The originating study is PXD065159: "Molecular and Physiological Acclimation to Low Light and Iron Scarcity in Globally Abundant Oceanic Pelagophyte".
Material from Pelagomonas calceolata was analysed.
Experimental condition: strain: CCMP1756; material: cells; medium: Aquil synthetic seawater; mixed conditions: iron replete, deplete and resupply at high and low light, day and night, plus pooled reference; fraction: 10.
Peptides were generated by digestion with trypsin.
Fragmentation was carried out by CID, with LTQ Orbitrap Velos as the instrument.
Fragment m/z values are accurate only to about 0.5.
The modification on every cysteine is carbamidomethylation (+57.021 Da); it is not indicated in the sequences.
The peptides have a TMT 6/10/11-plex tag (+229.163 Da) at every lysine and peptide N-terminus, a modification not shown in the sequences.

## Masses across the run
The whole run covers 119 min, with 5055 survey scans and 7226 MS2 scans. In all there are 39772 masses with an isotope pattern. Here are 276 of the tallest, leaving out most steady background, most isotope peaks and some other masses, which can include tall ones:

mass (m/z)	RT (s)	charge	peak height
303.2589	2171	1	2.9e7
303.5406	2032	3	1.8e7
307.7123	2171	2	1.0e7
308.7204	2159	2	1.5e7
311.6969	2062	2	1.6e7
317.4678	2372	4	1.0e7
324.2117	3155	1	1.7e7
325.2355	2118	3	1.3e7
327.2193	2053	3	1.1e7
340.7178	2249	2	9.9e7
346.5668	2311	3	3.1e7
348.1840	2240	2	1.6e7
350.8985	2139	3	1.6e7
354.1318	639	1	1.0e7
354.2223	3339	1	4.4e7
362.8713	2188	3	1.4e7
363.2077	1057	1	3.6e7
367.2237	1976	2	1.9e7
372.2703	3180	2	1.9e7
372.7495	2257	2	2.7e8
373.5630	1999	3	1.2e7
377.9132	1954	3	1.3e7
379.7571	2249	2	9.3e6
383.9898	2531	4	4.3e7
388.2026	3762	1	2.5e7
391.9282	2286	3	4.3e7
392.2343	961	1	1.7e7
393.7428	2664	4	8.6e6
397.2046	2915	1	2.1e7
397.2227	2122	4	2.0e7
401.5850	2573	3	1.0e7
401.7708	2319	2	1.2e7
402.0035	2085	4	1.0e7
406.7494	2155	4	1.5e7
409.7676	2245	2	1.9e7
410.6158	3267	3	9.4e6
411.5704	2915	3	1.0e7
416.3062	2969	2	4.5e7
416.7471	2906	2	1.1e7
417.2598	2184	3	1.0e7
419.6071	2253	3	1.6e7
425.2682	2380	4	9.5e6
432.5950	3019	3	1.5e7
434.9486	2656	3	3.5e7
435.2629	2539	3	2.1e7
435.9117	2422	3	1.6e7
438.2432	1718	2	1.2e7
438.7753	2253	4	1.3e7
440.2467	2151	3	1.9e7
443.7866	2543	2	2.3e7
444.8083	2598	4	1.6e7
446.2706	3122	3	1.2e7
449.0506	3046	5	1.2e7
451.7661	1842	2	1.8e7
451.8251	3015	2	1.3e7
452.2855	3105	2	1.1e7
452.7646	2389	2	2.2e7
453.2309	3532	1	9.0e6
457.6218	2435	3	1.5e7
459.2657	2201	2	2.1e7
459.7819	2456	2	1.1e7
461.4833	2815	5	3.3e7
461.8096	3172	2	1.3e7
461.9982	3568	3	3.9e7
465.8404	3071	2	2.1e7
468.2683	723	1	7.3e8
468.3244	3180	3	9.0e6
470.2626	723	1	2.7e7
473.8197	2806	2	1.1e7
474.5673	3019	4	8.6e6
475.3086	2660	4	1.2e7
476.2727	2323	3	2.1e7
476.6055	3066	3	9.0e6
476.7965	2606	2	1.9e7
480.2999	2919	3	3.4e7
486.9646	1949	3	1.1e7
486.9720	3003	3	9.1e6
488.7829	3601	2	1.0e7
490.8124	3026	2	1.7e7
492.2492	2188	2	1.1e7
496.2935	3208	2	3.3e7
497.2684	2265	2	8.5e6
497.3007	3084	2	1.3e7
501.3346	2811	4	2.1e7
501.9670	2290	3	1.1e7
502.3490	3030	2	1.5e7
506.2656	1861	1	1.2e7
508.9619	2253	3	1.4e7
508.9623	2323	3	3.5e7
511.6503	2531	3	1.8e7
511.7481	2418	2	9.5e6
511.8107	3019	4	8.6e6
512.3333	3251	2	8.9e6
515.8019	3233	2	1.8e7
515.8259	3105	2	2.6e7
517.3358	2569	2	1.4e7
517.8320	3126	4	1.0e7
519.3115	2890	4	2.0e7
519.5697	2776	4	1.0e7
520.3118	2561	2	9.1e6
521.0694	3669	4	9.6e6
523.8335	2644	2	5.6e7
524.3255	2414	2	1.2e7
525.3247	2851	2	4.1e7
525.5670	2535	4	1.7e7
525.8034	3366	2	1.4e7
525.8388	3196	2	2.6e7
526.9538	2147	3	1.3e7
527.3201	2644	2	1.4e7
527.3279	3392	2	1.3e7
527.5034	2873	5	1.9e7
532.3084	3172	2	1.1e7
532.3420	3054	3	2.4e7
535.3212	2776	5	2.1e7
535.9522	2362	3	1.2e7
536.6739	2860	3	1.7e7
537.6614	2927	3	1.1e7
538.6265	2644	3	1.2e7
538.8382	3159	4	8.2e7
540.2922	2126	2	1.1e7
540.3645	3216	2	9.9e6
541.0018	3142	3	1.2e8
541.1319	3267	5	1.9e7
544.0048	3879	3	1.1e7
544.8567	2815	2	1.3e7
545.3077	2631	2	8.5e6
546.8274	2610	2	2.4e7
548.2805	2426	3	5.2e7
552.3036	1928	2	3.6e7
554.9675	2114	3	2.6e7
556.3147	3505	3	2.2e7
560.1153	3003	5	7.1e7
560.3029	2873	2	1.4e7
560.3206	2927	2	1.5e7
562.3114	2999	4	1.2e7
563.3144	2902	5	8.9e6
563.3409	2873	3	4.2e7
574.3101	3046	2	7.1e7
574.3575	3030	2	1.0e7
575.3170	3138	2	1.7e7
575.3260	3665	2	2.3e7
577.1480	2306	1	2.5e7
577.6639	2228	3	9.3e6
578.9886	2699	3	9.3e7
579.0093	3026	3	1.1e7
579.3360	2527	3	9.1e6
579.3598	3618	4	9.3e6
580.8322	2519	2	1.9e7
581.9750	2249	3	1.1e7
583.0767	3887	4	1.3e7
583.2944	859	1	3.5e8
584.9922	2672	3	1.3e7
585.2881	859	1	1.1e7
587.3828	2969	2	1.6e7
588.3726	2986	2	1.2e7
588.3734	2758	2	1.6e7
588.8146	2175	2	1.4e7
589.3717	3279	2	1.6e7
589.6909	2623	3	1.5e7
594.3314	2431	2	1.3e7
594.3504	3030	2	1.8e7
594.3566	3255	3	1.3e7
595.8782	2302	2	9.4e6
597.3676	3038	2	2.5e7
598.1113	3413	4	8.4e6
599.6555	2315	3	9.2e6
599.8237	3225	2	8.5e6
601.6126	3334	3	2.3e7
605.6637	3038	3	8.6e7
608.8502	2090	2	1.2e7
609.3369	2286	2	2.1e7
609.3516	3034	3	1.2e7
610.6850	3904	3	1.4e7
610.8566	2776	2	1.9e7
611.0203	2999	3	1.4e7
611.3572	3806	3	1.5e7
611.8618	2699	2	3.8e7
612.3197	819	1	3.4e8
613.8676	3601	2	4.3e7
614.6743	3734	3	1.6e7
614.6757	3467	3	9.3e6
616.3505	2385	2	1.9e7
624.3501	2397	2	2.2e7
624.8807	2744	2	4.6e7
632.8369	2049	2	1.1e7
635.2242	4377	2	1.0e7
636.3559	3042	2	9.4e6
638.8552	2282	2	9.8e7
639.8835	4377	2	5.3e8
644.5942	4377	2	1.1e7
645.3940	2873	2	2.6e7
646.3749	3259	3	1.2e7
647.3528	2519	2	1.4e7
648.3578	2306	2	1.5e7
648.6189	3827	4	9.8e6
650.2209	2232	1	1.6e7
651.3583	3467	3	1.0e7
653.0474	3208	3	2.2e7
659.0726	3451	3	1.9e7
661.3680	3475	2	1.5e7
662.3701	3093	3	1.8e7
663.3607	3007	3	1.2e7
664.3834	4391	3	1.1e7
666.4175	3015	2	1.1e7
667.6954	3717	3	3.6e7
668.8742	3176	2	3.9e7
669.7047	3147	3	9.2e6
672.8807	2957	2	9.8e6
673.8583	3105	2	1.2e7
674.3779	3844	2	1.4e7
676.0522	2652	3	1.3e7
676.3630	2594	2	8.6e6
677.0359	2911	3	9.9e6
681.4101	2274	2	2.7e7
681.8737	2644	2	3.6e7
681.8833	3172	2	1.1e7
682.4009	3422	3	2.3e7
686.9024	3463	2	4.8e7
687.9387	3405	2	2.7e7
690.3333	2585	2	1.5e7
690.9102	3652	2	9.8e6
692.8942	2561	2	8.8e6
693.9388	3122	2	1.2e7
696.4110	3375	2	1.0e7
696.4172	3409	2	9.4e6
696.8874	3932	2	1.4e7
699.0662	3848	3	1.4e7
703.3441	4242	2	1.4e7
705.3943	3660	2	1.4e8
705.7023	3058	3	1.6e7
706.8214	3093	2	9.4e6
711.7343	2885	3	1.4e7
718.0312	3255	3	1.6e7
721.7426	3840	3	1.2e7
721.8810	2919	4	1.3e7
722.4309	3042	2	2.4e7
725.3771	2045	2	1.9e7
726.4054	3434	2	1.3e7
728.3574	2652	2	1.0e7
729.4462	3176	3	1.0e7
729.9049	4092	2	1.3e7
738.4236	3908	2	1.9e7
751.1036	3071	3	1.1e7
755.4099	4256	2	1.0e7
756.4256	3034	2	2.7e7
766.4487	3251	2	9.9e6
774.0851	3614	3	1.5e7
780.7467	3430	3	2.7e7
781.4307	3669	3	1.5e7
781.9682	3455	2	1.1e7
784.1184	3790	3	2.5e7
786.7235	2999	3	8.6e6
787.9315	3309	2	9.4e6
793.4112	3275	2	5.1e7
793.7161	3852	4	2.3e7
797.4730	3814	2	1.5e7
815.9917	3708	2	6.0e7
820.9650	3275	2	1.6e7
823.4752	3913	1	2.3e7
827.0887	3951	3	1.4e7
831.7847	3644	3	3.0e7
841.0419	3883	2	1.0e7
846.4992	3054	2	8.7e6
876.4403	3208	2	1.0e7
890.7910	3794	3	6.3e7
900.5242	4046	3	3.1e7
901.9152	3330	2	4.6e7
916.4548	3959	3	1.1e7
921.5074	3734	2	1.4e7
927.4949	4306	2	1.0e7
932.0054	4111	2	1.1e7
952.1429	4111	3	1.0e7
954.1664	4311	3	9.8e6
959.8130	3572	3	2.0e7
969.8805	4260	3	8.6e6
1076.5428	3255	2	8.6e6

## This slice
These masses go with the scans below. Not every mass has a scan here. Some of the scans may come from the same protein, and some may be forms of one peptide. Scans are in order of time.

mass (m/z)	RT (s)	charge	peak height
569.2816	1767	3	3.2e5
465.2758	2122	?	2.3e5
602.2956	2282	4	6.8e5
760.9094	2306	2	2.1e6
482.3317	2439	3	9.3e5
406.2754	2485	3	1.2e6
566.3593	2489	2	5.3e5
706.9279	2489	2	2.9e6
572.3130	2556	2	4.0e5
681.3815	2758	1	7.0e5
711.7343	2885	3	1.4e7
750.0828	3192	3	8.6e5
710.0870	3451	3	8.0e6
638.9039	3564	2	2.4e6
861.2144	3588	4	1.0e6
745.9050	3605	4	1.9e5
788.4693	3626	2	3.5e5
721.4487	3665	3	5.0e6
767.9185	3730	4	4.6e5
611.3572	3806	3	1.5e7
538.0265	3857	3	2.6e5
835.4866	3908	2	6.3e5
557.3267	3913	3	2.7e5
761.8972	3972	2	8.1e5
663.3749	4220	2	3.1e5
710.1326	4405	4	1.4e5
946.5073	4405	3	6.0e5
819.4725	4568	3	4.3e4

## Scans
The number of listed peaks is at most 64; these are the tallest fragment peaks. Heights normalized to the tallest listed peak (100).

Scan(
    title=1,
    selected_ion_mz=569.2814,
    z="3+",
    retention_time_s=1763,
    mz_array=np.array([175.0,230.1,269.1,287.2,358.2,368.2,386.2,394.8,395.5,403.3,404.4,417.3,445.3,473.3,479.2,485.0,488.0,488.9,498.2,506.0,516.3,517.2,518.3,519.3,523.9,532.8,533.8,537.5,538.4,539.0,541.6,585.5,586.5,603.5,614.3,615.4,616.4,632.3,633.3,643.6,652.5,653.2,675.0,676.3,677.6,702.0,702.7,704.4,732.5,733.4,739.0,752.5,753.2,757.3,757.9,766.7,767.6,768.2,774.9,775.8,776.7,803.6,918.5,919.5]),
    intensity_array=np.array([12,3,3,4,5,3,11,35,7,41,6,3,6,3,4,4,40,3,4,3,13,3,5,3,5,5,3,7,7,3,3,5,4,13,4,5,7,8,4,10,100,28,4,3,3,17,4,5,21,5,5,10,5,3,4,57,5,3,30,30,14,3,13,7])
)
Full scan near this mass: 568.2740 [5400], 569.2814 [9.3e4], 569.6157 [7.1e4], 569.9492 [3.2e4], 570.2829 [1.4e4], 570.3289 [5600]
Sequence: GASASEADRNDVER - almost certain
Assigned peaks: b11²⁺ at 652.5 | b13²⁺ at 766.7 | y3 at 403.3 | y8²⁺ at 488.0 | y6²⁺ at 394.8 | b6 at 732.5 | b12²⁺ at 702.0 | b8 at 918.5 | b4 at 516.3 | b5 at 603.5 | y1 at 175.0 | y3-NH3 at 386.2 | b11-H2O²⁺ at 643.6 | y5 at 632.3 | b8+i at 919.5 | b3 at 445.3 | y3+i at 404.4 | y4 at 518.3 | b6+i at 733.4 | b2 at 358.2 | y5-H2O at 614.3 | b1 at 287.2 | y5+i at 633.3 | b4+i at 517.2 | a3 at 417.3

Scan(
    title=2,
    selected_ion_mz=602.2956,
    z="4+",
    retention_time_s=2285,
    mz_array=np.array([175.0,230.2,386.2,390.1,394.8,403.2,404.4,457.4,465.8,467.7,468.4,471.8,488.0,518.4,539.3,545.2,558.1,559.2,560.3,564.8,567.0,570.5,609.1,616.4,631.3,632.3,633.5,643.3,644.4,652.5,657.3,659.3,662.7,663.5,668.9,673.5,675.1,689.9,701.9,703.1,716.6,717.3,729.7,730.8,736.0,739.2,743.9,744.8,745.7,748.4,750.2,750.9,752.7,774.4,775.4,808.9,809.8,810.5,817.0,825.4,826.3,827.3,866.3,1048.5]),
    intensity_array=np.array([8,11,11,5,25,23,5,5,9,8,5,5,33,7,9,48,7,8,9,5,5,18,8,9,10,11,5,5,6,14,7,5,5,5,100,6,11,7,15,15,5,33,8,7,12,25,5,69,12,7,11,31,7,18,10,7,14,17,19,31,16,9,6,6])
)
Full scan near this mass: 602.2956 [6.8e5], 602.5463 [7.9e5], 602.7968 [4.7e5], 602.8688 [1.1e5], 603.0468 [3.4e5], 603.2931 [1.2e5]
Compared with scan 1, the neutral mass is about 700.33 Da heavier. The peaks in common include scan 1's y1, y3, y4, y5, y6²⁺ and y8²⁺.
Sequence: CLGVDRGASASEADRNDVER - almost certain
Assigned peaks: b17³⁺ at 668.9 | b19³⁺ at 744.8 | y15³⁺ at 545.2 | b12²⁺ at 717.3 | y8²⁺ at 488.0 | y6²⁺ at 394.8 | y3 at 403.2 | y15²⁺ at 817.0 | b5 at 774.4 | b11²⁺ at 652.5 | b14²⁺ at 809.8 | y5 at 632.3 | y3-NH3 at 386.2 | y12²⁺ at 675.1 | b5+i at 775.4 | y11²⁺ or a4 at 631.3 | y17³⁺ at 616.4 | b6²⁺ at 465.8 | b3 at 560.3 | b10²⁺ at 609.1 | y1 at 175.0 | y4 at 518.4 | y3+i at 404.4 | b1 at 390.1 | y5+i at 633.5 | b11-H2O²⁺ at 643.3 | b4 at 659.3

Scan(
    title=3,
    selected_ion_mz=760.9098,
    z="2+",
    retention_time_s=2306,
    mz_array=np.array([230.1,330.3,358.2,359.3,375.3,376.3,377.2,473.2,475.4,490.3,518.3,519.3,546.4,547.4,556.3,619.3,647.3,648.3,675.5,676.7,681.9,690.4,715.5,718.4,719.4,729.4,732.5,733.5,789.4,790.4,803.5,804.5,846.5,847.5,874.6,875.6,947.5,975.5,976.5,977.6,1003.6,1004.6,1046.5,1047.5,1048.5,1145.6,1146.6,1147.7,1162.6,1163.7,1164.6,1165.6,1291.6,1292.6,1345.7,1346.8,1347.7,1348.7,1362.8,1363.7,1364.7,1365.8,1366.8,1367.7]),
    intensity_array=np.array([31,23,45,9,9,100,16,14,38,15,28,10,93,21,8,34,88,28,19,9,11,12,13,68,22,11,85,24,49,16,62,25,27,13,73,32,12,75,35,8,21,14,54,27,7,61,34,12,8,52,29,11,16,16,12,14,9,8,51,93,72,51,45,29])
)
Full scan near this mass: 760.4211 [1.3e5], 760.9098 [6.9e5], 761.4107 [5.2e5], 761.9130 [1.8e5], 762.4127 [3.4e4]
Sequence: QCEAAGEAVK - almost certain
Assigned peaks: y1 at 376.3 | y3 at 546.4 | b3 at 647.3 | y5 at 732.5 | b7 at 975.5 | y7 at 874.6 | b4 at 718.4 | y6 at 803.5 | b9 at 1145.6 | b8 at 1046.5 | y9 at 1163.7 | b5 at 789.4 | b1 at 358.2 | y2 at 475.4 | b7+i at 976.5 | a3 at 619.3 | b9+i at 1146.6 | y7+i at 875.6 | y9+i at 1164.6 | b2 at 518.3 | b3+i at 648.3 | b6 at 846.5 | b8+i at 1047.5 | y6+i at 804.5 | y5+i at 733.5 | a1 at 330.3 | b4+i at 719.4 | y3+i at 547.4 | y8 at 1003.6 | y4 at 675.5 | b5+i at 790.4 | y1+i at 377.2 | a2 at 490.3 | y8+i at 1004.6 | y5-NH3 at 715.5 | b6+i at 847.5 | a7 at 947.5 | a4 at 690.4 | b2+i at 519.3 | y4+i at 676.7

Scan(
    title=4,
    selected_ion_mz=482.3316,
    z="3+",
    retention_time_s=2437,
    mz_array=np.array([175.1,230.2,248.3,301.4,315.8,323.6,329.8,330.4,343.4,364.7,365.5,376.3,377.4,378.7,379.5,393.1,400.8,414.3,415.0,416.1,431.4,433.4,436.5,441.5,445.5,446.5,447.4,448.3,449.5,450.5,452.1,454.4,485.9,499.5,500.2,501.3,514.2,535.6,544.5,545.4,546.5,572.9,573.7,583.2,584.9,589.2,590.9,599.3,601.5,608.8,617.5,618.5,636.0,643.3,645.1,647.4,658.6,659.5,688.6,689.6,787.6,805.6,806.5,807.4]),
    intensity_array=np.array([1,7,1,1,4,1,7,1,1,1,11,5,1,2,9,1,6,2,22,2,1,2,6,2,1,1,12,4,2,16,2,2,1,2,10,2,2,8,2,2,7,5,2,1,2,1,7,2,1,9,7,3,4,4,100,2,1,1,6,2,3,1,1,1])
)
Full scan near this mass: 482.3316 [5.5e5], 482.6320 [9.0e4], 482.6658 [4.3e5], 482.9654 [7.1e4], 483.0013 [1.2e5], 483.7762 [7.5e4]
Sequence: AKVAAVAK - almost certain
Assigned peaks: b4²⁺ at 415.0 | b5²⁺ at 450.5 | y2 at 447.4 | b6²⁺ at 500.2 | b3²⁺ at 379.5 | b7²⁺ at 535.6 | y3 at 546.5 | b2²⁺ at 329.8 | y4 at 617.5 | y5 at 688.6 | y1 at 376.3 | y7²⁺ at 572.9 | y2+i at 448.3 | y4+i at 618.5 | y6 at 787.6 | y5+i at 689.6 | y1+i at 377.4

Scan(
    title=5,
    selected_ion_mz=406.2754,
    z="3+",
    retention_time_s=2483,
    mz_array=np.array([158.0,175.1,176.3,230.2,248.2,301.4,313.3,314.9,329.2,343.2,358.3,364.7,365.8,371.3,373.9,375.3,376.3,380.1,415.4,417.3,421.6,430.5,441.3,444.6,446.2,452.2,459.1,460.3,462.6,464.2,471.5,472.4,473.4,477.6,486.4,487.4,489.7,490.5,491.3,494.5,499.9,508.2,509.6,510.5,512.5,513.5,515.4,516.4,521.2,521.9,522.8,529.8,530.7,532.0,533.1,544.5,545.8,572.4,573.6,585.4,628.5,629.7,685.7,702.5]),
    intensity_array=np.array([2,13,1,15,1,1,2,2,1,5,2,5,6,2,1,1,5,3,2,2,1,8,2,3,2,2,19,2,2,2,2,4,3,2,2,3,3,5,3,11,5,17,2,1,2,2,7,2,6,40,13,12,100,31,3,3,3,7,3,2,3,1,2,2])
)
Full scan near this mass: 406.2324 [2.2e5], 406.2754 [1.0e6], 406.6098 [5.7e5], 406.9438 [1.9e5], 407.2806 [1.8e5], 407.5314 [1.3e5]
Sequence: AGTILKR - highly likely
Assigned peaks: b6²⁺ at 521.9 | y2 at 532.0 | b3 at 459.1 | b3²⁺ at 230.2 | y1 at 175.1 | b4 at 572.4 | y2+i at 533.1 | b4+i at 573.6 | b3+i at 460.3

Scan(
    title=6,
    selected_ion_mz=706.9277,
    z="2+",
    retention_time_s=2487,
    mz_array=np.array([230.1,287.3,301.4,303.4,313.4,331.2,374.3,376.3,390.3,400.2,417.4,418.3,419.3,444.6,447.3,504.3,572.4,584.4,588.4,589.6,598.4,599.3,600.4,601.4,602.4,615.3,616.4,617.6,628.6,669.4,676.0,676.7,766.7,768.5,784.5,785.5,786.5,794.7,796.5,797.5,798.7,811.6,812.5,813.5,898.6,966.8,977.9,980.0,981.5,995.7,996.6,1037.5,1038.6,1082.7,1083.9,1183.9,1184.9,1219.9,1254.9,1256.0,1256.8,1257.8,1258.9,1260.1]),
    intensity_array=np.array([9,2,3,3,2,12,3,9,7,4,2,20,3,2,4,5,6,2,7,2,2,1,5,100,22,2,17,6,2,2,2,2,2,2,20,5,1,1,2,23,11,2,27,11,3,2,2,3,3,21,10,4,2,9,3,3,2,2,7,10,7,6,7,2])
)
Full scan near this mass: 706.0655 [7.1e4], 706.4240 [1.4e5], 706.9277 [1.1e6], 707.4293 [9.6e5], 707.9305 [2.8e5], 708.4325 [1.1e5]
Sequence: TSPTPVPGAK - almost certain
Assigned peaks: y4 at 601.4 | b6 at 812.5 | y6 at 797.5 | y4+i at 602.4 | y8 at 995.7 | b2 at 418.3 | a6 at 784.5 | b4 at 616.4 | b1 at 331.2 | y6+i at 798.7 | b6+i at 813.5 | y8+i at 996.6 | y9 at 1082.7 | y1 at 376.3 | a4 at 588.4 | a2 at 390.3 | b4+i at 617.6 | y3 at 504.3 | b9 at 1037.5 | b2-H2O at 400.2 | y2 at 447.3 | b2+i at 419.3 | a1 at 303.4 | y7 at 898.6 | y4-NH3 at 584.4 | b4-H2O at 598.4 | b9+i at 1038.6

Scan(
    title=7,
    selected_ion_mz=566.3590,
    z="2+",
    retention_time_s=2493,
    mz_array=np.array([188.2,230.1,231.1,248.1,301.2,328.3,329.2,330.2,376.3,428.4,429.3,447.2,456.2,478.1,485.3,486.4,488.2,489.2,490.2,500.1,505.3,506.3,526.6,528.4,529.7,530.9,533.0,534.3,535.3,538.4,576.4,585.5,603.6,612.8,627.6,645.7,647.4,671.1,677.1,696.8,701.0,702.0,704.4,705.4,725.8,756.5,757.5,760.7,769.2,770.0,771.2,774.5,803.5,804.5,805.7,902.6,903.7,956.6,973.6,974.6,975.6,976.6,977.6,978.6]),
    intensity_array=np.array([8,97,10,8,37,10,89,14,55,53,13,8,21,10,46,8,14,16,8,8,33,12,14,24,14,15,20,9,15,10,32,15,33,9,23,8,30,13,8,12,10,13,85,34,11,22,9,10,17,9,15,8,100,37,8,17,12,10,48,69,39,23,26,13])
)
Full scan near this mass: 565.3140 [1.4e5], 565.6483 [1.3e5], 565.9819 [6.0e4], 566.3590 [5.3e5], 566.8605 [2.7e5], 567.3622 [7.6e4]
Sequence: VVGAAEK - almost certain
Assigned peaks: y6 at 803.5 | b1 at 329.2 | y5 at 704.4 | y1 at 376.3 | b2 at 428.4 | b3 at 485.3 | y6+i at 804.5 | a1 at 301.2 | y5+i at 705.4 | y2 at 505.3 | y3 at 576.4 | y4 at 647.4 | a4 at 528.4 | b6 at 756.5 | b2+i at 429.3 | y2+i at 506.3 | b4-H2O at 538.4 | b6+i at 757.5 | b3+i at 486.4

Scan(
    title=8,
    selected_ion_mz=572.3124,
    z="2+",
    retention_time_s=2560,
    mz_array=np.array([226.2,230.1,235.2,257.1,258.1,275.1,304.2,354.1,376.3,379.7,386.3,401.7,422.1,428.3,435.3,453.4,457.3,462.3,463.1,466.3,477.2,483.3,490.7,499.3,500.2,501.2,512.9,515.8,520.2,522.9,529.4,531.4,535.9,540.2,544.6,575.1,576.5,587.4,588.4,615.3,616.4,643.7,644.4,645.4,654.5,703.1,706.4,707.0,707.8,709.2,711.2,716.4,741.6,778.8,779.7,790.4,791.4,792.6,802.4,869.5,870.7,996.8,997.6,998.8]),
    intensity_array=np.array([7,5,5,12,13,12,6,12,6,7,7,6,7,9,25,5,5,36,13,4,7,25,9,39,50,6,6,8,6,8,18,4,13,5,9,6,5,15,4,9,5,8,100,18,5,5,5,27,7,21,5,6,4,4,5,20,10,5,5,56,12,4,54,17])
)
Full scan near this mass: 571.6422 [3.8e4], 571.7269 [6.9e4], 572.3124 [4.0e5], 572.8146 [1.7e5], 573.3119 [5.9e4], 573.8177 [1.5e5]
Sequence: VVTDPQQQ - highly likely
Assigned peaks: b4 at 644.4 | b6 at 869.5 | b7 at 997.6 | y4 at 500.2 | y4-NH3 at 483.3 | b3 at 529.4 | b4+i at 645.4 | b7+i at 998.8 | y2-NH3 at 258.1 | y2-H2O at 257.1 | b6+i at 870.7 | y2 at 275.1 | b2 at 428.3 | y5 at 615.3 | y3-NH3 at 386.3 | y4+i at 501.2 | y6 at 716.4 | b5 at 741.6

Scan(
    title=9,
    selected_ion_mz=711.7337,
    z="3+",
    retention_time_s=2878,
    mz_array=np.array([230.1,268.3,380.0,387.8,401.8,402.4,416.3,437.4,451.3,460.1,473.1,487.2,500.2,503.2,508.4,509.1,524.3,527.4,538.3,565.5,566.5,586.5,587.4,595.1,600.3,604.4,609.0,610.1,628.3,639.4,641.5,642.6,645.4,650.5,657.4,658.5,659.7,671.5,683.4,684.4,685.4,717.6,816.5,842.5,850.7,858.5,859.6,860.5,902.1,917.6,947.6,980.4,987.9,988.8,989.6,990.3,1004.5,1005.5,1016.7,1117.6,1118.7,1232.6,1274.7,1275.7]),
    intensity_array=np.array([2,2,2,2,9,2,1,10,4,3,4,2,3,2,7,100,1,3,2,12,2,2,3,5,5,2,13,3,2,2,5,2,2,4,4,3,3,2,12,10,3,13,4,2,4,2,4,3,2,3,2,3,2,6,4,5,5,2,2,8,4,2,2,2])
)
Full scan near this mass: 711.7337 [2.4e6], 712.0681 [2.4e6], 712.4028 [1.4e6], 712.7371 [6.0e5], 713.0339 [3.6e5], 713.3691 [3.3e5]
Sequence: KTNVDLSTDPTSLQR - almost certain
Assigned peaks: b5²⁺ at 509.1 | b7²⁺ at 609.0 | b6²⁺ at 565.5 | y6-H2O at 683.4 | b3²⁺ at 401.8 | y10 at 1117.6 | y9 at 1004.5 | y7 at 816.5 | y10+i at 1118.7 | b12²⁺ at 859.6 | b8²⁺ at 659.7 | y8 at 917.6 | y4 at 503.2 | b5 at 1016.7 | y9+i at 1005.5 | y11 at 1232.6

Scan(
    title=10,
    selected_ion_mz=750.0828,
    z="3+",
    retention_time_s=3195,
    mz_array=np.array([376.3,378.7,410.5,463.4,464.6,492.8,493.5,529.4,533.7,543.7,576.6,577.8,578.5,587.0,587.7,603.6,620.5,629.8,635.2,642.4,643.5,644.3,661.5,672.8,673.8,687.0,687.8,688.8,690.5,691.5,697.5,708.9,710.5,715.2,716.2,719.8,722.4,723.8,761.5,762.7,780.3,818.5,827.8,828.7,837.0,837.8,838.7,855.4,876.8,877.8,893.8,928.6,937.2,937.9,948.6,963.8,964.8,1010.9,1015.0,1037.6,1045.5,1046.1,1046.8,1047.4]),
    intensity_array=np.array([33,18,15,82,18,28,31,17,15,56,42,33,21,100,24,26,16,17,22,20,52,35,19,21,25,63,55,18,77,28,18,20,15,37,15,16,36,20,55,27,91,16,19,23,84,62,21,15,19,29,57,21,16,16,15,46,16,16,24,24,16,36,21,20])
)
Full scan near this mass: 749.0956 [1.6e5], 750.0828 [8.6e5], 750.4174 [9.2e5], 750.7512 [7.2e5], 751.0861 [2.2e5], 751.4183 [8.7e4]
Sequence: CRIPVETSLSDANLSK - almost certain
Assigned peaks: b8²⁺ at 587.0 | b12²⁺ at 780.3 | b13²⁺ at 837.0 | y2 at 463.4 | y4 at 690.5 | b10²⁺ at 687.0 | b14²⁺ at 893.8 | y5 at 761.5 | b9²⁺ at 643.5 | y3 at 576.6 | y1 at 376.3 | y4+i at 691.5 | b6²⁺ at 492.8 | y5+i at 762.7 | b3-NH3 at 642.4 | y11²⁺ at 697.5 | b4²⁺ at 378.7 | b15²⁺ at 937.2

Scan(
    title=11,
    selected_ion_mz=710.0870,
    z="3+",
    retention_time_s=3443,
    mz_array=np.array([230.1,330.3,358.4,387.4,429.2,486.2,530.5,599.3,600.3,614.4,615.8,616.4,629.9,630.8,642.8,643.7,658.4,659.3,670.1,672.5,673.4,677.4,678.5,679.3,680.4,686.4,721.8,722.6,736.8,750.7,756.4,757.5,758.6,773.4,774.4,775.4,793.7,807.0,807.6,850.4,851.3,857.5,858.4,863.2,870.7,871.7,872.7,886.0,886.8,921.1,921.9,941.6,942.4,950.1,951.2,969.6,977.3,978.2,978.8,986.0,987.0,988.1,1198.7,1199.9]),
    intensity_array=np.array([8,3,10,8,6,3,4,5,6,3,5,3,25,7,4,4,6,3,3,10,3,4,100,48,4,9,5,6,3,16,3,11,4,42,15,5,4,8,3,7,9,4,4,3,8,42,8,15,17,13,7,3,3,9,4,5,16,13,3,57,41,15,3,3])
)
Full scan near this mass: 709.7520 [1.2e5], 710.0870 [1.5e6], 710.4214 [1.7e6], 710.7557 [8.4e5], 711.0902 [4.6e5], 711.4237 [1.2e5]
Sequence: QATQDAGKIAGLEVLR - almost certain
Assigned peaks: y11²⁺ at 678.5 | b13²⁺ at 871.7 | b5 at 773.4 | b8²⁺ at 629.9 | b11²⁺ at 750.7 | b5+i at 774.4 | y15²⁺ at 886.0 | b14²⁺ at 921.1 | y7 at 757.5 | b1 at 358.4 | y6 at 686.4 | y8 at 870.7 | y3 at 387.4 | b12²⁺ at 807.0 | b4 at 658.4 | y7+i at 758.6 | b3 at 530.5 | b5-NH3 at 756.4 | y9²⁺ at 614.4 | a1 at 330.3 | b4+i at 659.3

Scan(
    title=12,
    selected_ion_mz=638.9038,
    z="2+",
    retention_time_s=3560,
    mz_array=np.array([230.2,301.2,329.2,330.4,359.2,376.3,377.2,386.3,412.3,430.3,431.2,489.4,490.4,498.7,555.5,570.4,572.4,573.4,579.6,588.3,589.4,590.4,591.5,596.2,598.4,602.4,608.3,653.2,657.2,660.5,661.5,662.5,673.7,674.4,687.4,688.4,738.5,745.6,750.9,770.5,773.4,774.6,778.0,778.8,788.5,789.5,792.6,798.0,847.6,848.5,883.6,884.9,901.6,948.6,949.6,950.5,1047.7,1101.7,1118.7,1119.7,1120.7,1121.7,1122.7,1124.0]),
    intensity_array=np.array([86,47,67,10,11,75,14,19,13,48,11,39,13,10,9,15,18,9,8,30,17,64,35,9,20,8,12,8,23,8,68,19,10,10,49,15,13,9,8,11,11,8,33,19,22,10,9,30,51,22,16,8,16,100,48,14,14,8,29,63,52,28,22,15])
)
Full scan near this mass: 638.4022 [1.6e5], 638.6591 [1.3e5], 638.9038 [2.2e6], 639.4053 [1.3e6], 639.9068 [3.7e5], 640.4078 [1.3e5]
Sequence: VTWATIK - highly likely
Assigned peaks: y6 at 948.6 | y1 at 376.3 | y4 at 661.5 | b1 at 329.2 | y3 at 590.4 | y5 at 847.6 | b4 at 687.4 | y6+i at 949.6 | b2 at 430.3 | a1 at 301.2 | y2 at 489.4 | y5+i at 848.5 | b5 at 788.5 | b3-H2O at 598.4 | y4+i at 662.5 | y3-H2O at 572.4 | b6 at 901.6 | b6-H2O at 883.6 | b4+i at 688.4 | y1+i at 377.2 | y2+i at 490.4 | b2-H2O at 412.3 | b5-H2O at 770.5 | b2+i at 431.2 | b5+i at 789.5

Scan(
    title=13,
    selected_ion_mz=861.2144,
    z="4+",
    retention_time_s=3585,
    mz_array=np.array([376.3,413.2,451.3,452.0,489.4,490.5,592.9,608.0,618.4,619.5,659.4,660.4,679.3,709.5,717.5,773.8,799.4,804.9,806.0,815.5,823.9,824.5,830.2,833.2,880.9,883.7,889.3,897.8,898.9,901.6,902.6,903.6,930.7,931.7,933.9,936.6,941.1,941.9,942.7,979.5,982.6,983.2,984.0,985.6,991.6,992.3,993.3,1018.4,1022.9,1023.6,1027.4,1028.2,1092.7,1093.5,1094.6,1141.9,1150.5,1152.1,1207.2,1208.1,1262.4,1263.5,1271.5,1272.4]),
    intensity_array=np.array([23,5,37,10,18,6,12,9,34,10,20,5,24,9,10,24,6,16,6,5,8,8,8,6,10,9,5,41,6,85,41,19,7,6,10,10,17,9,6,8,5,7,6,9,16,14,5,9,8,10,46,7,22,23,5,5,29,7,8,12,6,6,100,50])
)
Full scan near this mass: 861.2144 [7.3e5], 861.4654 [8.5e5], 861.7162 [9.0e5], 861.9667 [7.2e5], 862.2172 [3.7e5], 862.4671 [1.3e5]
Sequence: NTTIPTKTTETFSTAMDNQPSVEIK - almost certain
Assigned peaks: b19²⁺ at 1271.5 | y6 at 901.6 | b15²⁺ at 1027.4 | b12²⁺ at 897.8 | y6+i at 902.6 | y6²⁺ at 451.3 | y3 at 618.4 | b17²⁺ at 1150.5 | b10²⁺ at 773.8 | y1 at 376.3 | b16²⁺ at 1092.7 | b4 at 659.4 | y2 at 489.4 | b13²⁺ at 941.1 | b14²⁺ at 991.6 | y3+i at 619.5 | y4 at 717.5 | b7²⁺ at 608.0 | b18²⁺ at 1207.2 | b11²⁺ at 823.9 | y2+i at 490.5 | b4+i at 660.4 | b14-H2O²⁺ at 982.6

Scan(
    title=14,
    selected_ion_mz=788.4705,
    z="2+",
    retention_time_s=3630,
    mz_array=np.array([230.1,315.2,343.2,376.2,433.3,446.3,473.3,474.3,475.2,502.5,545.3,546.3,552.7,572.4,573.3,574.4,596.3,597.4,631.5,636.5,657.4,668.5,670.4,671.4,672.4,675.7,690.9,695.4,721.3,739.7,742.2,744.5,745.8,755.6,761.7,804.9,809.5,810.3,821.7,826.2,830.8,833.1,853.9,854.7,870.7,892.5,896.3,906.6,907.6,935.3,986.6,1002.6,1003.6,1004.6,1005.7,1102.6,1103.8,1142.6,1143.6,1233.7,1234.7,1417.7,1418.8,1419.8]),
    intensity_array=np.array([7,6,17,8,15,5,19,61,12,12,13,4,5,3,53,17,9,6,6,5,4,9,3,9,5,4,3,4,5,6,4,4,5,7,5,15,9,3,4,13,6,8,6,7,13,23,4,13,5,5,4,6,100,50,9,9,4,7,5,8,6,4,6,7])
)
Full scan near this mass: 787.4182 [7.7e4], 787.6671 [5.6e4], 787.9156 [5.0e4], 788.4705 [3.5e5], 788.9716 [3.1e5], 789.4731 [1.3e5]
Sequence: IMVPPNVYGK - almost certain
Assigned peaks: y7 at 1003.6 | b2 at 474.3 | b3 at 573.3 | y7+i at 1004.6 | b3+i at 574.4 | b1 at 343.2 | y2 at 433.3 | a3 at 545.3 | y6 at 906.6 | y7²⁺ at 502.5 | b2+i at 475.2 | y8 at 1102.6 | y3 at 596.3 | y5 at 809.5 | y1 at 376.2 | y9 at 1233.7 | a1 at 315.2 | y9+i at 1234.7 | a2 at 446.3 | y6+i at 907.6 | b8 at 1143.6 | y8+i at 1103.8 | y7-NH3 at 986.6 | y4 at 695.4 | y5+i at 810.3 | b4 at 670.4

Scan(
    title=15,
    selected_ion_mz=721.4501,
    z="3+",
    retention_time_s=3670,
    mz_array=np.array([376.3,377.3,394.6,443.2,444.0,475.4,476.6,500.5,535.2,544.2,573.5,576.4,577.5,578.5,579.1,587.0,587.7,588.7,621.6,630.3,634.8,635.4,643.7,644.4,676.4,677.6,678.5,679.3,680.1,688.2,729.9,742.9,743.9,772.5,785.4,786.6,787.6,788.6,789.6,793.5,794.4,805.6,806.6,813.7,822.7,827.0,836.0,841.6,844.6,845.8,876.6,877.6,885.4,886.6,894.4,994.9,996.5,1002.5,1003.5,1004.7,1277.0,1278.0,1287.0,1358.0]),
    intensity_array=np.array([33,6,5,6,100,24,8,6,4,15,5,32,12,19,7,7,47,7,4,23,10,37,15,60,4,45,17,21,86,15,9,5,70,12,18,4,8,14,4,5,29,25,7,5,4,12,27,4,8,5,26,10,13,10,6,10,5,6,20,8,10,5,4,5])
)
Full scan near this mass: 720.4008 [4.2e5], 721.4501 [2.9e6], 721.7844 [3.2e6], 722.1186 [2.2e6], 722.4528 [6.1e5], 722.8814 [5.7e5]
Sequence: AKIDLSSLAQTTVK - almost certain
Assigned peaks: b4²⁺ at 444.0 | b10²⁺ at 743.9 | b7²⁺ at 587.7 | y4 at 677.6 | y1 at 376.3 | y3 at 576.4 | b11²⁺ at 794.4 | y6 at 876.6 | y5 at 805.6 | y2 at 475.4 | b7-H2O²⁺ at 578.5 | y4+i at 678.5 | b6²⁺ at 544.2 | y5-NH3 at 788.6 | y3+i at 577.5 | y6+i at 877.6 | y10 at 1277.0 | y5-H2O at 787.6 | y2+i at 476.6 | b12²⁺ at 844.6 | y5+i at 806.6 | y1+i at 377.3 | b5²⁺ at 500.5 | b9 at 1358.0 | y10+i at 1278.0 | y9-H2O²⁺ at 573.5 | b8 at 1287.0 | y5-NH3+i at 789.6

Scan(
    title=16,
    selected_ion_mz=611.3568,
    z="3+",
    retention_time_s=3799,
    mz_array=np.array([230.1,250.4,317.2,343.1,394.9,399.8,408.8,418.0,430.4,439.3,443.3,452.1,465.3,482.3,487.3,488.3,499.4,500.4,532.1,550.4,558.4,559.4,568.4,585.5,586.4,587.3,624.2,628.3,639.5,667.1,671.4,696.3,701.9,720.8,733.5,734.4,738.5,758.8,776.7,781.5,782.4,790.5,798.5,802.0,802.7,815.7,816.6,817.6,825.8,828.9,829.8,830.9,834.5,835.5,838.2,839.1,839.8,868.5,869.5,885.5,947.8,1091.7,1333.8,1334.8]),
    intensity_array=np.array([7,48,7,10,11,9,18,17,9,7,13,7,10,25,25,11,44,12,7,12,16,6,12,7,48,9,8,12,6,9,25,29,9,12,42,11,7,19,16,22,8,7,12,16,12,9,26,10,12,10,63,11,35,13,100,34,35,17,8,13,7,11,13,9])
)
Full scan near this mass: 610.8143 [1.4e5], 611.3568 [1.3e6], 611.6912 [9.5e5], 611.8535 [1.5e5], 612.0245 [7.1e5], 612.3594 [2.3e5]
Sequence: SLGVFTLSGIEPARR - almost certain
Assigned peaks: b14²⁺ at 829.8 | y4²⁺ at 250.4 | b4 at 586.4 | y4 at 499.4 | b5 at 733.5 | b6 at 834.5 | b6-H2O at 816.6 | y4-NH3 at 482.3 | b3 at 487.3 | y7-NH3 at 781.5 | y14²⁺ at 758.8 | b6²⁺ at 418.0 | y8-NH3 at 868.5 | a4 at 558.4 | y8 at 885.5 | b11 at 1333.8 | y8²⁺ at 443.3 | b6+i at 835.5 | y4+i at 500.4 | y5 at 628.3 | y10²⁺ at 550.4 | y7 at 798.5 | b4-H2O at 568.4 | b5+i at 734.4 | b9 at 1091.7 | b3+i at 488.3 | b7-H2O²⁺ at 465.3 | b6-H2O+i at 817.6 | y7²⁺ at 399.8 | b11+i at 1334.8 | b4+i at 587.3 | b2 at 430.4 | y13²⁺ at 701.9 | y11²⁺ at 624.2 | y8-NH3+i at 869.5 | y7-NH3+i at 782.4 | b7 at 947.8 | b1 at 317.2

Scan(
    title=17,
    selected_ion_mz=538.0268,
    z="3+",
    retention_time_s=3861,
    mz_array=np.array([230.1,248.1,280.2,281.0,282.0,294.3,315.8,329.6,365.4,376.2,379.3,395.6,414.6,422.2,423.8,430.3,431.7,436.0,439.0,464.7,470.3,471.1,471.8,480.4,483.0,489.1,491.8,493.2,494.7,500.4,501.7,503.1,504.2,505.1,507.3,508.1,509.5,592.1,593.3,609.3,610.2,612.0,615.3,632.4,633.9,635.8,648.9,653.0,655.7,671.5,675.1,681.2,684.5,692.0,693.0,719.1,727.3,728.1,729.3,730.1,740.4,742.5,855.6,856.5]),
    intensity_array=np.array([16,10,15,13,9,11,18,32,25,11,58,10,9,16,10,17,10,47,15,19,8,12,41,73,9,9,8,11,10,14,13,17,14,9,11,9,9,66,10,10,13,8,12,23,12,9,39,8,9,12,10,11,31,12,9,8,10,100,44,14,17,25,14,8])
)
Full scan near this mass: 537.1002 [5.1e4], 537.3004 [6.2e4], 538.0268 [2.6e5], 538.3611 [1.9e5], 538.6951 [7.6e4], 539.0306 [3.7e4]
Sequence: KAVLAQLLAAR - highly likely
Assigned peaks: b7²⁺ at 592.1 | b3²⁺ at 379.3 | b4²⁺ at 436.0 | b5²⁺ at 471.8 | b8²⁺ at 648.9 | b2²⁺ at 329.6 | y7 at 742.5 | y4 at 430.3 | y8 at 855.6 | y6 at 671.5 | b1²⁺ at 294.3 | y8+i at 856.5

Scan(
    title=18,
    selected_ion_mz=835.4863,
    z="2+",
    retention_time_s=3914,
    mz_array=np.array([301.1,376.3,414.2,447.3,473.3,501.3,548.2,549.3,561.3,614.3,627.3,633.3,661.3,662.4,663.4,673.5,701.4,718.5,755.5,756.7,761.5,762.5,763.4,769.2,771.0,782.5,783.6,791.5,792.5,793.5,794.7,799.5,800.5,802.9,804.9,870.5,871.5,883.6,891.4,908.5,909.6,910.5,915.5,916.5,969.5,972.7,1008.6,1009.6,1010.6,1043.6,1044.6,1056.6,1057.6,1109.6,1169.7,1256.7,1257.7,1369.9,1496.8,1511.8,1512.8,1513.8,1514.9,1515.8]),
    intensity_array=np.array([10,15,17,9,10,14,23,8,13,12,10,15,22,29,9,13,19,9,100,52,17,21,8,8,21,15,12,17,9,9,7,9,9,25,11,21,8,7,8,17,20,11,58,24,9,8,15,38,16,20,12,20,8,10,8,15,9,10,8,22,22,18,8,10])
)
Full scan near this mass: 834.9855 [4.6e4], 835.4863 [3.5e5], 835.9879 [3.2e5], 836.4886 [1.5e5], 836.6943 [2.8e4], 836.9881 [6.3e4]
Sequence: ALSLSVDGAPILER - almost certain
Assigned peaks: y7 at 755.5 | b7 at 915.5 | y7+i at 756.7 | b7+i at 916.5 | y8 at 870.5 | b9 at 1043.6 | y10 at 1056.6 | b5 at 701.4 | b2 at 414.2 | b6-H2O at 782.5 | y12 at 1256.7 | b3 at 501.3 | a5 at 673.5 | b9+i at 1044.6 | b4 at 614.3 | a3 at 473.3 | y13 at 1369.9 | b1 at 301.1 | y5 at 627.3 | b6 at 800.5 | y12+i at 1257.7 | y9 at 969.5 | y10+i at 1057.6 | y8+i at 871.5 | y11 at 1169.7 | b8 at 972.7

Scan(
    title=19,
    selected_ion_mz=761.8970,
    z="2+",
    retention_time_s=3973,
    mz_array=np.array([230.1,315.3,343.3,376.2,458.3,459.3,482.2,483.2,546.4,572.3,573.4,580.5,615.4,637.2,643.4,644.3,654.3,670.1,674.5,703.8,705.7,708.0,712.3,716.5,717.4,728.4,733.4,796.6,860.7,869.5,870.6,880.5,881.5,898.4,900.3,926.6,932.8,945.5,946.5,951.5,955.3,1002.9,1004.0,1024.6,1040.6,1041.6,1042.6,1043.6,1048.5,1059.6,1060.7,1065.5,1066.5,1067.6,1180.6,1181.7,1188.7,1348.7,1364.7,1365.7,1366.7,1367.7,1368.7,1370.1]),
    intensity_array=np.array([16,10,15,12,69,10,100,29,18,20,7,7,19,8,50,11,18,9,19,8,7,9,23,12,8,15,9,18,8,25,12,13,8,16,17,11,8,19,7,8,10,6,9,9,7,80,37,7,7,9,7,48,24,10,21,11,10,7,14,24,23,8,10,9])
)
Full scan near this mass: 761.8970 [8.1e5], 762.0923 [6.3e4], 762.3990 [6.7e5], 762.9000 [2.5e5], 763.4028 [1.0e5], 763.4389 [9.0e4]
Sequence: IDNALLGDFCR - almost certain
Assigned peaks: y3 at 482.2 | b8 at 1041.6 | b2 at 458.3 | b4 at 643.4 | y9 at 1065.5 | b8+i at 1042.6 | y3+i at 483.2 | b6 at 869.5 | y9+i at 1066.5 | y10 at 1180.6 | b3 at 572.3 | a4 at 615.4 | y5 at 654.3 | b1 at 343.3 | y7 at 880.5 | b6+i at 870.6 | y10+i at 1181.7 | b4+i at 644.3 | b7 at 926.6 | b2+i at 459.3 | b9 at 1188.7 | a1 at 315.3 | b8-NH3 at 1024.6 | y8 at 951.5 | y7+i at 881.5 | y5-NH3 at 637.2 | y9-NH3 at 1048.5 | b3+i at 573.4 | b10 at 1348.7

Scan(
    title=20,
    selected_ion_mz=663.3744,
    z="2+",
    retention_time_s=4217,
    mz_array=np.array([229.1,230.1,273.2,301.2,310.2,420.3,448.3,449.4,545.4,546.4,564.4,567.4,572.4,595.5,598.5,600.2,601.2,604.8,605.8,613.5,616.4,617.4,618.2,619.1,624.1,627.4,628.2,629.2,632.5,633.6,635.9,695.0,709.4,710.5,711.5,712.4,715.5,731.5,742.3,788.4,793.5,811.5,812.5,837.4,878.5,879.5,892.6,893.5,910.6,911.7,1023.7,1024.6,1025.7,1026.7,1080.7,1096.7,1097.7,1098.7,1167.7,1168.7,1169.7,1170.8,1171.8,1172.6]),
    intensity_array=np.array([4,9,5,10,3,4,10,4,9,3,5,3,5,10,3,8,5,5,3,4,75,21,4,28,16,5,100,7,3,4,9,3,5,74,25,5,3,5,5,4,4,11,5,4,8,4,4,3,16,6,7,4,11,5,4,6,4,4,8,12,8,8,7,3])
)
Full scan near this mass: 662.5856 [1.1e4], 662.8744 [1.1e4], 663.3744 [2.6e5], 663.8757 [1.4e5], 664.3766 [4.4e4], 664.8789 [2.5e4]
Sequence: AFFDTVLGRA - almost certain
Assigned peaks: y6 at 616.4 | b4 at 710.5 | b9²⁺ at 619.1 | b4+i at 711.5 | y6+i at 617.4 | b6 at 910.6 | y9 at 1025.7 | b5 at 811.5 | b1 at 301.2 | b3 at 595.5 | b2 at 448.3 | y8 at 878.5 | b7 at 1023.7 | b6+i at 911.7 | y9+i at 1026.7 | y7 at 731.5 | b5+i at 812.5 | a1 at 273.2 | b6-H2O at 892.6 | b5-H2O at 793.5 | y8+i at 879.5 | b2+i at 449.4 | b8 at 1080.7 | b7+i at 1024.6 | y6-H2O at 598.5 | b6-H2O+i at 893.5 | a3 at 567.4

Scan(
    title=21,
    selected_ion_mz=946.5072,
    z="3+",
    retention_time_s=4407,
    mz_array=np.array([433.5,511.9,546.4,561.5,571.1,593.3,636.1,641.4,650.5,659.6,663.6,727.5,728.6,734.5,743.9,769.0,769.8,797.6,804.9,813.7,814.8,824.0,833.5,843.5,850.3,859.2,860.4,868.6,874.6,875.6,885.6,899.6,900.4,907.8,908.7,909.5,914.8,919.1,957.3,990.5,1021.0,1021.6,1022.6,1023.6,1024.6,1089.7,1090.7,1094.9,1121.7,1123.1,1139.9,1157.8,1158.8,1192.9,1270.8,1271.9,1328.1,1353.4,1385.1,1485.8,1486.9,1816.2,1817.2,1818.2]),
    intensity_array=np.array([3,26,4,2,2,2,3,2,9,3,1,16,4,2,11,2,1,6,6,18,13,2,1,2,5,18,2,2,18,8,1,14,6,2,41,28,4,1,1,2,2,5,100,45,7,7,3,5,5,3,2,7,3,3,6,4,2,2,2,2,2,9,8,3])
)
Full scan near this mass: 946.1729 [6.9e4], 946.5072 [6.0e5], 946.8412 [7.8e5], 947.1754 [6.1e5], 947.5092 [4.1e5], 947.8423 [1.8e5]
Sequence: VVDAIFPSVLGGTCAVPGAFGCGK - almost certain
Assigned peaks: y8 at 1022.6 | y8+i at 1023.6 | b16²⁺ at 908.7 | y8²⁺ at 511.9 | b15²⁺ at 859.2 | b6 at 874.6 | b5 or y12²⁺ at 727.5 | b16-H2O²⁺ at 899.6 | b13²⁺ at 743.9 | y4 at 650.5 | b16 at 1816.2 | b16+i at 1817.2 | b6+i at 875.6 | b9 at 1157.8 | b10 at 1270.8 | y5 at 797.6 | b15-H2O²⁺ at 850.3 | b20²⁺ at 1094.9 | y9 at 1121.7 | b10+i at 1271.9 | y2 at 433.5 | b9+i at 1158.8 | b13-H2O²⁺ at 734.5 | y6 at 868.6 | b13 at 1485.8 | b13+i at 1486.9

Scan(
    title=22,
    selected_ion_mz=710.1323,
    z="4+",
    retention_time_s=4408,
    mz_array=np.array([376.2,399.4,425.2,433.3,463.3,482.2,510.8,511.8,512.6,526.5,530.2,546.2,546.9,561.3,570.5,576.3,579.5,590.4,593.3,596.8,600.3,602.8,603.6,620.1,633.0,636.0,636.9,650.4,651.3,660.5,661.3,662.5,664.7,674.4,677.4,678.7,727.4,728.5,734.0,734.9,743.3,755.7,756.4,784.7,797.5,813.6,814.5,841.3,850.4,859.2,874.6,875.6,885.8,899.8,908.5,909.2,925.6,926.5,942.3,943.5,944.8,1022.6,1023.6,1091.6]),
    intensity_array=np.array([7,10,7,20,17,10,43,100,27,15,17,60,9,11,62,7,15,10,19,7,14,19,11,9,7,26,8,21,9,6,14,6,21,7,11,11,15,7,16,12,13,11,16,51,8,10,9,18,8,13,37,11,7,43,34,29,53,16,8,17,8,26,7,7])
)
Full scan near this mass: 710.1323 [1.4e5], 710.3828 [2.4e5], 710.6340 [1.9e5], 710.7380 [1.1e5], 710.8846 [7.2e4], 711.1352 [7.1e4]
The same neutral mass as scan 21, in a different charge state and at about the same time. The peaks in common include that scan's b6, b15²⁺, b16²⁺, y2, y4, y5, y8 and y8²⁺.
Sequence: VVDAIFPSVLGGTCAVPGAFGCGK - almost certain
Assigned peaks: y8²⁺ at 511.8 | y7 at 925.6 | y14²⁺ at 784.7 | b16-H2O²⁺ at 899.8 | b6 at 874.6 | b16²⁺ at 908.5 | y8 at 1022.6 | y4 at 650.4 | y2 at 433.3 | y3 at 593.3 | y7²⁺ at 463.3 | y7+i at 926.5 | b5 or y12²⁺ at 727.4 | b15²⁺ at 859.2 | b6+i at 875.6 | y5²⁺ at 399.4 | y4+i at 651.3 | y5 at 797.5 | y1 at 376.2 | y3-NH3 at 576.3 | y8+i at 1023.6 | y10²⁺ at 596.8

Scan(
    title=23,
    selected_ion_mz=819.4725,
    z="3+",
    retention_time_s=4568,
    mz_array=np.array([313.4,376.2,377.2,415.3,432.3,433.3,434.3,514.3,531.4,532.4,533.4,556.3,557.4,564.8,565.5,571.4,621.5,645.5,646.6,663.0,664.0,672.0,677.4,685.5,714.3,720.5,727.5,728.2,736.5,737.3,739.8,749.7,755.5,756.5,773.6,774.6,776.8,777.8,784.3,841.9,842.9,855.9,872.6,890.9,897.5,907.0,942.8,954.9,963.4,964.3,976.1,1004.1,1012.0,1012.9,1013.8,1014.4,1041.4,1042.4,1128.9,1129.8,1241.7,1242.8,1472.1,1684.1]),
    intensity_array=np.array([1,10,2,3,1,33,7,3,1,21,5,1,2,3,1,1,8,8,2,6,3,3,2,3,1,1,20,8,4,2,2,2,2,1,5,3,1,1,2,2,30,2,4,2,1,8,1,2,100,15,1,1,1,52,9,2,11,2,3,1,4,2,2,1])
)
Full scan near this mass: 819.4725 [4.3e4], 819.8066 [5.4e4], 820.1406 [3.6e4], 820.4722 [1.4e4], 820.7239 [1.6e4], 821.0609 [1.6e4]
Sequence: DVLQQEDALTEIVQLVGK - almost certain
Assigned peaks: b15²⁺ at 963.4 | b16²⁺ at 1012.9 | y2 at 433.3 | b13²⁺ at 842.9 | y3 at 532.4 | b11-H2O²⁺ at 727.5 | b17²⁺ at 1041.4 | y1 at 376.2 | y4 at 645.5 | b9²⁺ at 621.5 | y2+i at 434.3 | b10-H2O²⁺ at 663.0 | y3+i at 533.4 | y5 at 773.6 | y6 at 872.6 | b11²⁺ at 736.5 | b9 at 1241.7 | y2-H2O at 415.3 | b8²⁺ at 564.8 | b4 at 685.5 | y5+i at 774.6 | b10²⁺ at 672.0 | y3-H2O at 514.3 | y4+i at 646.6 | b9+i at 1242.8 | y1+i at 377.2

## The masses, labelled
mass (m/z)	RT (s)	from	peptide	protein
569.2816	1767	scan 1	GASASEADRNDVER	Plastid lipid-associated protein/fibrillin conserved domain-containing protein (A0A8J2SQR9)
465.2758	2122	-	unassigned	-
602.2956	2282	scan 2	CLGVDRGASASEADRNDVER	Plastid lipid-associated protein/fibrillin conserved domain-containing protein (A0A8J2SQR9)
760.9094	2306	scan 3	QCEAAGEAVK	arginine--tRNA ligase (A0A7S3ZX63)
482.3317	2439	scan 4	AKVAAVAK	arginine--tRNA ligase (A0A7S3ZX63)
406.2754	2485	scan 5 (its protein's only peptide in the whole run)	AGTILKR	N-acetyltransferase domain-containing protein (A0A7S4A5X3) (rests on one peptide)
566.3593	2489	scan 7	VVGAAEK	Heat shock protein 70 (A0A7S4A1B9)
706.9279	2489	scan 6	TSPTPVPGAK	Plastid lipid-associated protein/fibrillin conserved domain-containing protein (A0A8J2SQR9)
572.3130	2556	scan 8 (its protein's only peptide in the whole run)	VVTDPQQQ	DNA-directed RNA polymerases I, II, and III subunit RPABC5 (A0A8J2SAT8) (rests on one peptide)
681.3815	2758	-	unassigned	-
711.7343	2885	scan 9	KTNVDLSTDPTSLQR	Heat shock protein 70 (A0A7S4A1B9)
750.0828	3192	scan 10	CRIPVETSLSDANLSK	Heat shock protein 70 (A0A7S4A1B9)
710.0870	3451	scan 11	QATQDAGKIAGLEVLR	Heat shock protein 70 (A0A7S4A1B9)
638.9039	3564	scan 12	VTWATIK	H(+)-transporting two-sector ATPase (A0A8J2WTM8)
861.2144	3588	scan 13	NTTIPTKTTETFSTAMDNQPSVEIK	Heat shock protein 70 (A0A7S4A1B9)
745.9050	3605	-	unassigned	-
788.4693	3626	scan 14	IMVPPNVYGK	H(+)-transporting two-sector ATPase (A0A8J2WTM8)
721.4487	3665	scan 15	AKIDLSSLAQTTVK	Heat shock protein 70 (A0A7S4A1B9)
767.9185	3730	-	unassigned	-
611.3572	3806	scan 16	SLGVFTLSGIEPARR	Heat shock protein 70 (A0A7S4A1B9)
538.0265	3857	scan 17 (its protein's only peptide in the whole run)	KAVLAQLLAAR	CS domain-containing protein (A0A8J2SKZ5) (rests on one peptide)
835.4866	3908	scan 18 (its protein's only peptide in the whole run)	ALSLSVDGAPILER	CS domain-containing protein (A0A8J2SJZ8) (rests on one peptide)
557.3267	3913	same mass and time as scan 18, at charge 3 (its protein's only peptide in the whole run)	ALSLSVDGAPILER	CS domain-containing protein (A0A8J2SJZ8) (rests on one peptide)
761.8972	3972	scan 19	IDNALLGDFCR	arginine--tRNA ligase (A0A7S3ZX63)
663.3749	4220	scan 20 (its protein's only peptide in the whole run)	AFFDTVLGRA	Inosine/uridine-preferring nucleoside hydrolase domain-containing protein (A0A7S3ZML0) (rests on one peptide)
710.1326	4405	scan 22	VVDAIFPSVLGGTCAVPGAFGCGK	H(+)-transporting two-sector ATPase (A0A8J2WTM8)
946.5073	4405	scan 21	VVDAIFPSVLGGTCAVPGAFGCGK	H(+)-transporting two-sector ATPase (A0A8J2WTM8)
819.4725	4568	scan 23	DVLQQEDALTEIVQLVGK	H(+)-transporting two-sector ATPase (A0A8J2WTM8)

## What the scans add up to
- Scans 1, 2 and 6: 3 peptides of Plastid lipid-associated protein/fibrillin conserved domain-containing protein (PECAL_4P23360, A0A8J2SQR9). These scans cover residues 117-136 and 185-194 of its 340 residues.
- Scans 3, 4 and 19: 3 peptides of arginine--tRNA ligase (PCAL00307_LOCUS12335, A0A7S3ZX63). These scans cover residues 7-16, 138-145 and 375-385 of its 866 residues.
- Scans 7, 9, 10, 11, 13, 15 and 16: 7 peptides of Heat shock protein 70 (PCAL00307_LOCUS15665, A0A7S4A1B9). These scans cover residues 76-91, 166-201, 232-247, 331-355 and 369-383 of its 518 residues.
- Scans 12, 14, 21, 22 and 23: 4 peptides of H(+)-transporting two-sector ATPase (PECAL_1P32210, A0A8J2WTM8). These scans cover residues 161-170, 235-258, 483-500 and 566-572 of its 618 residues.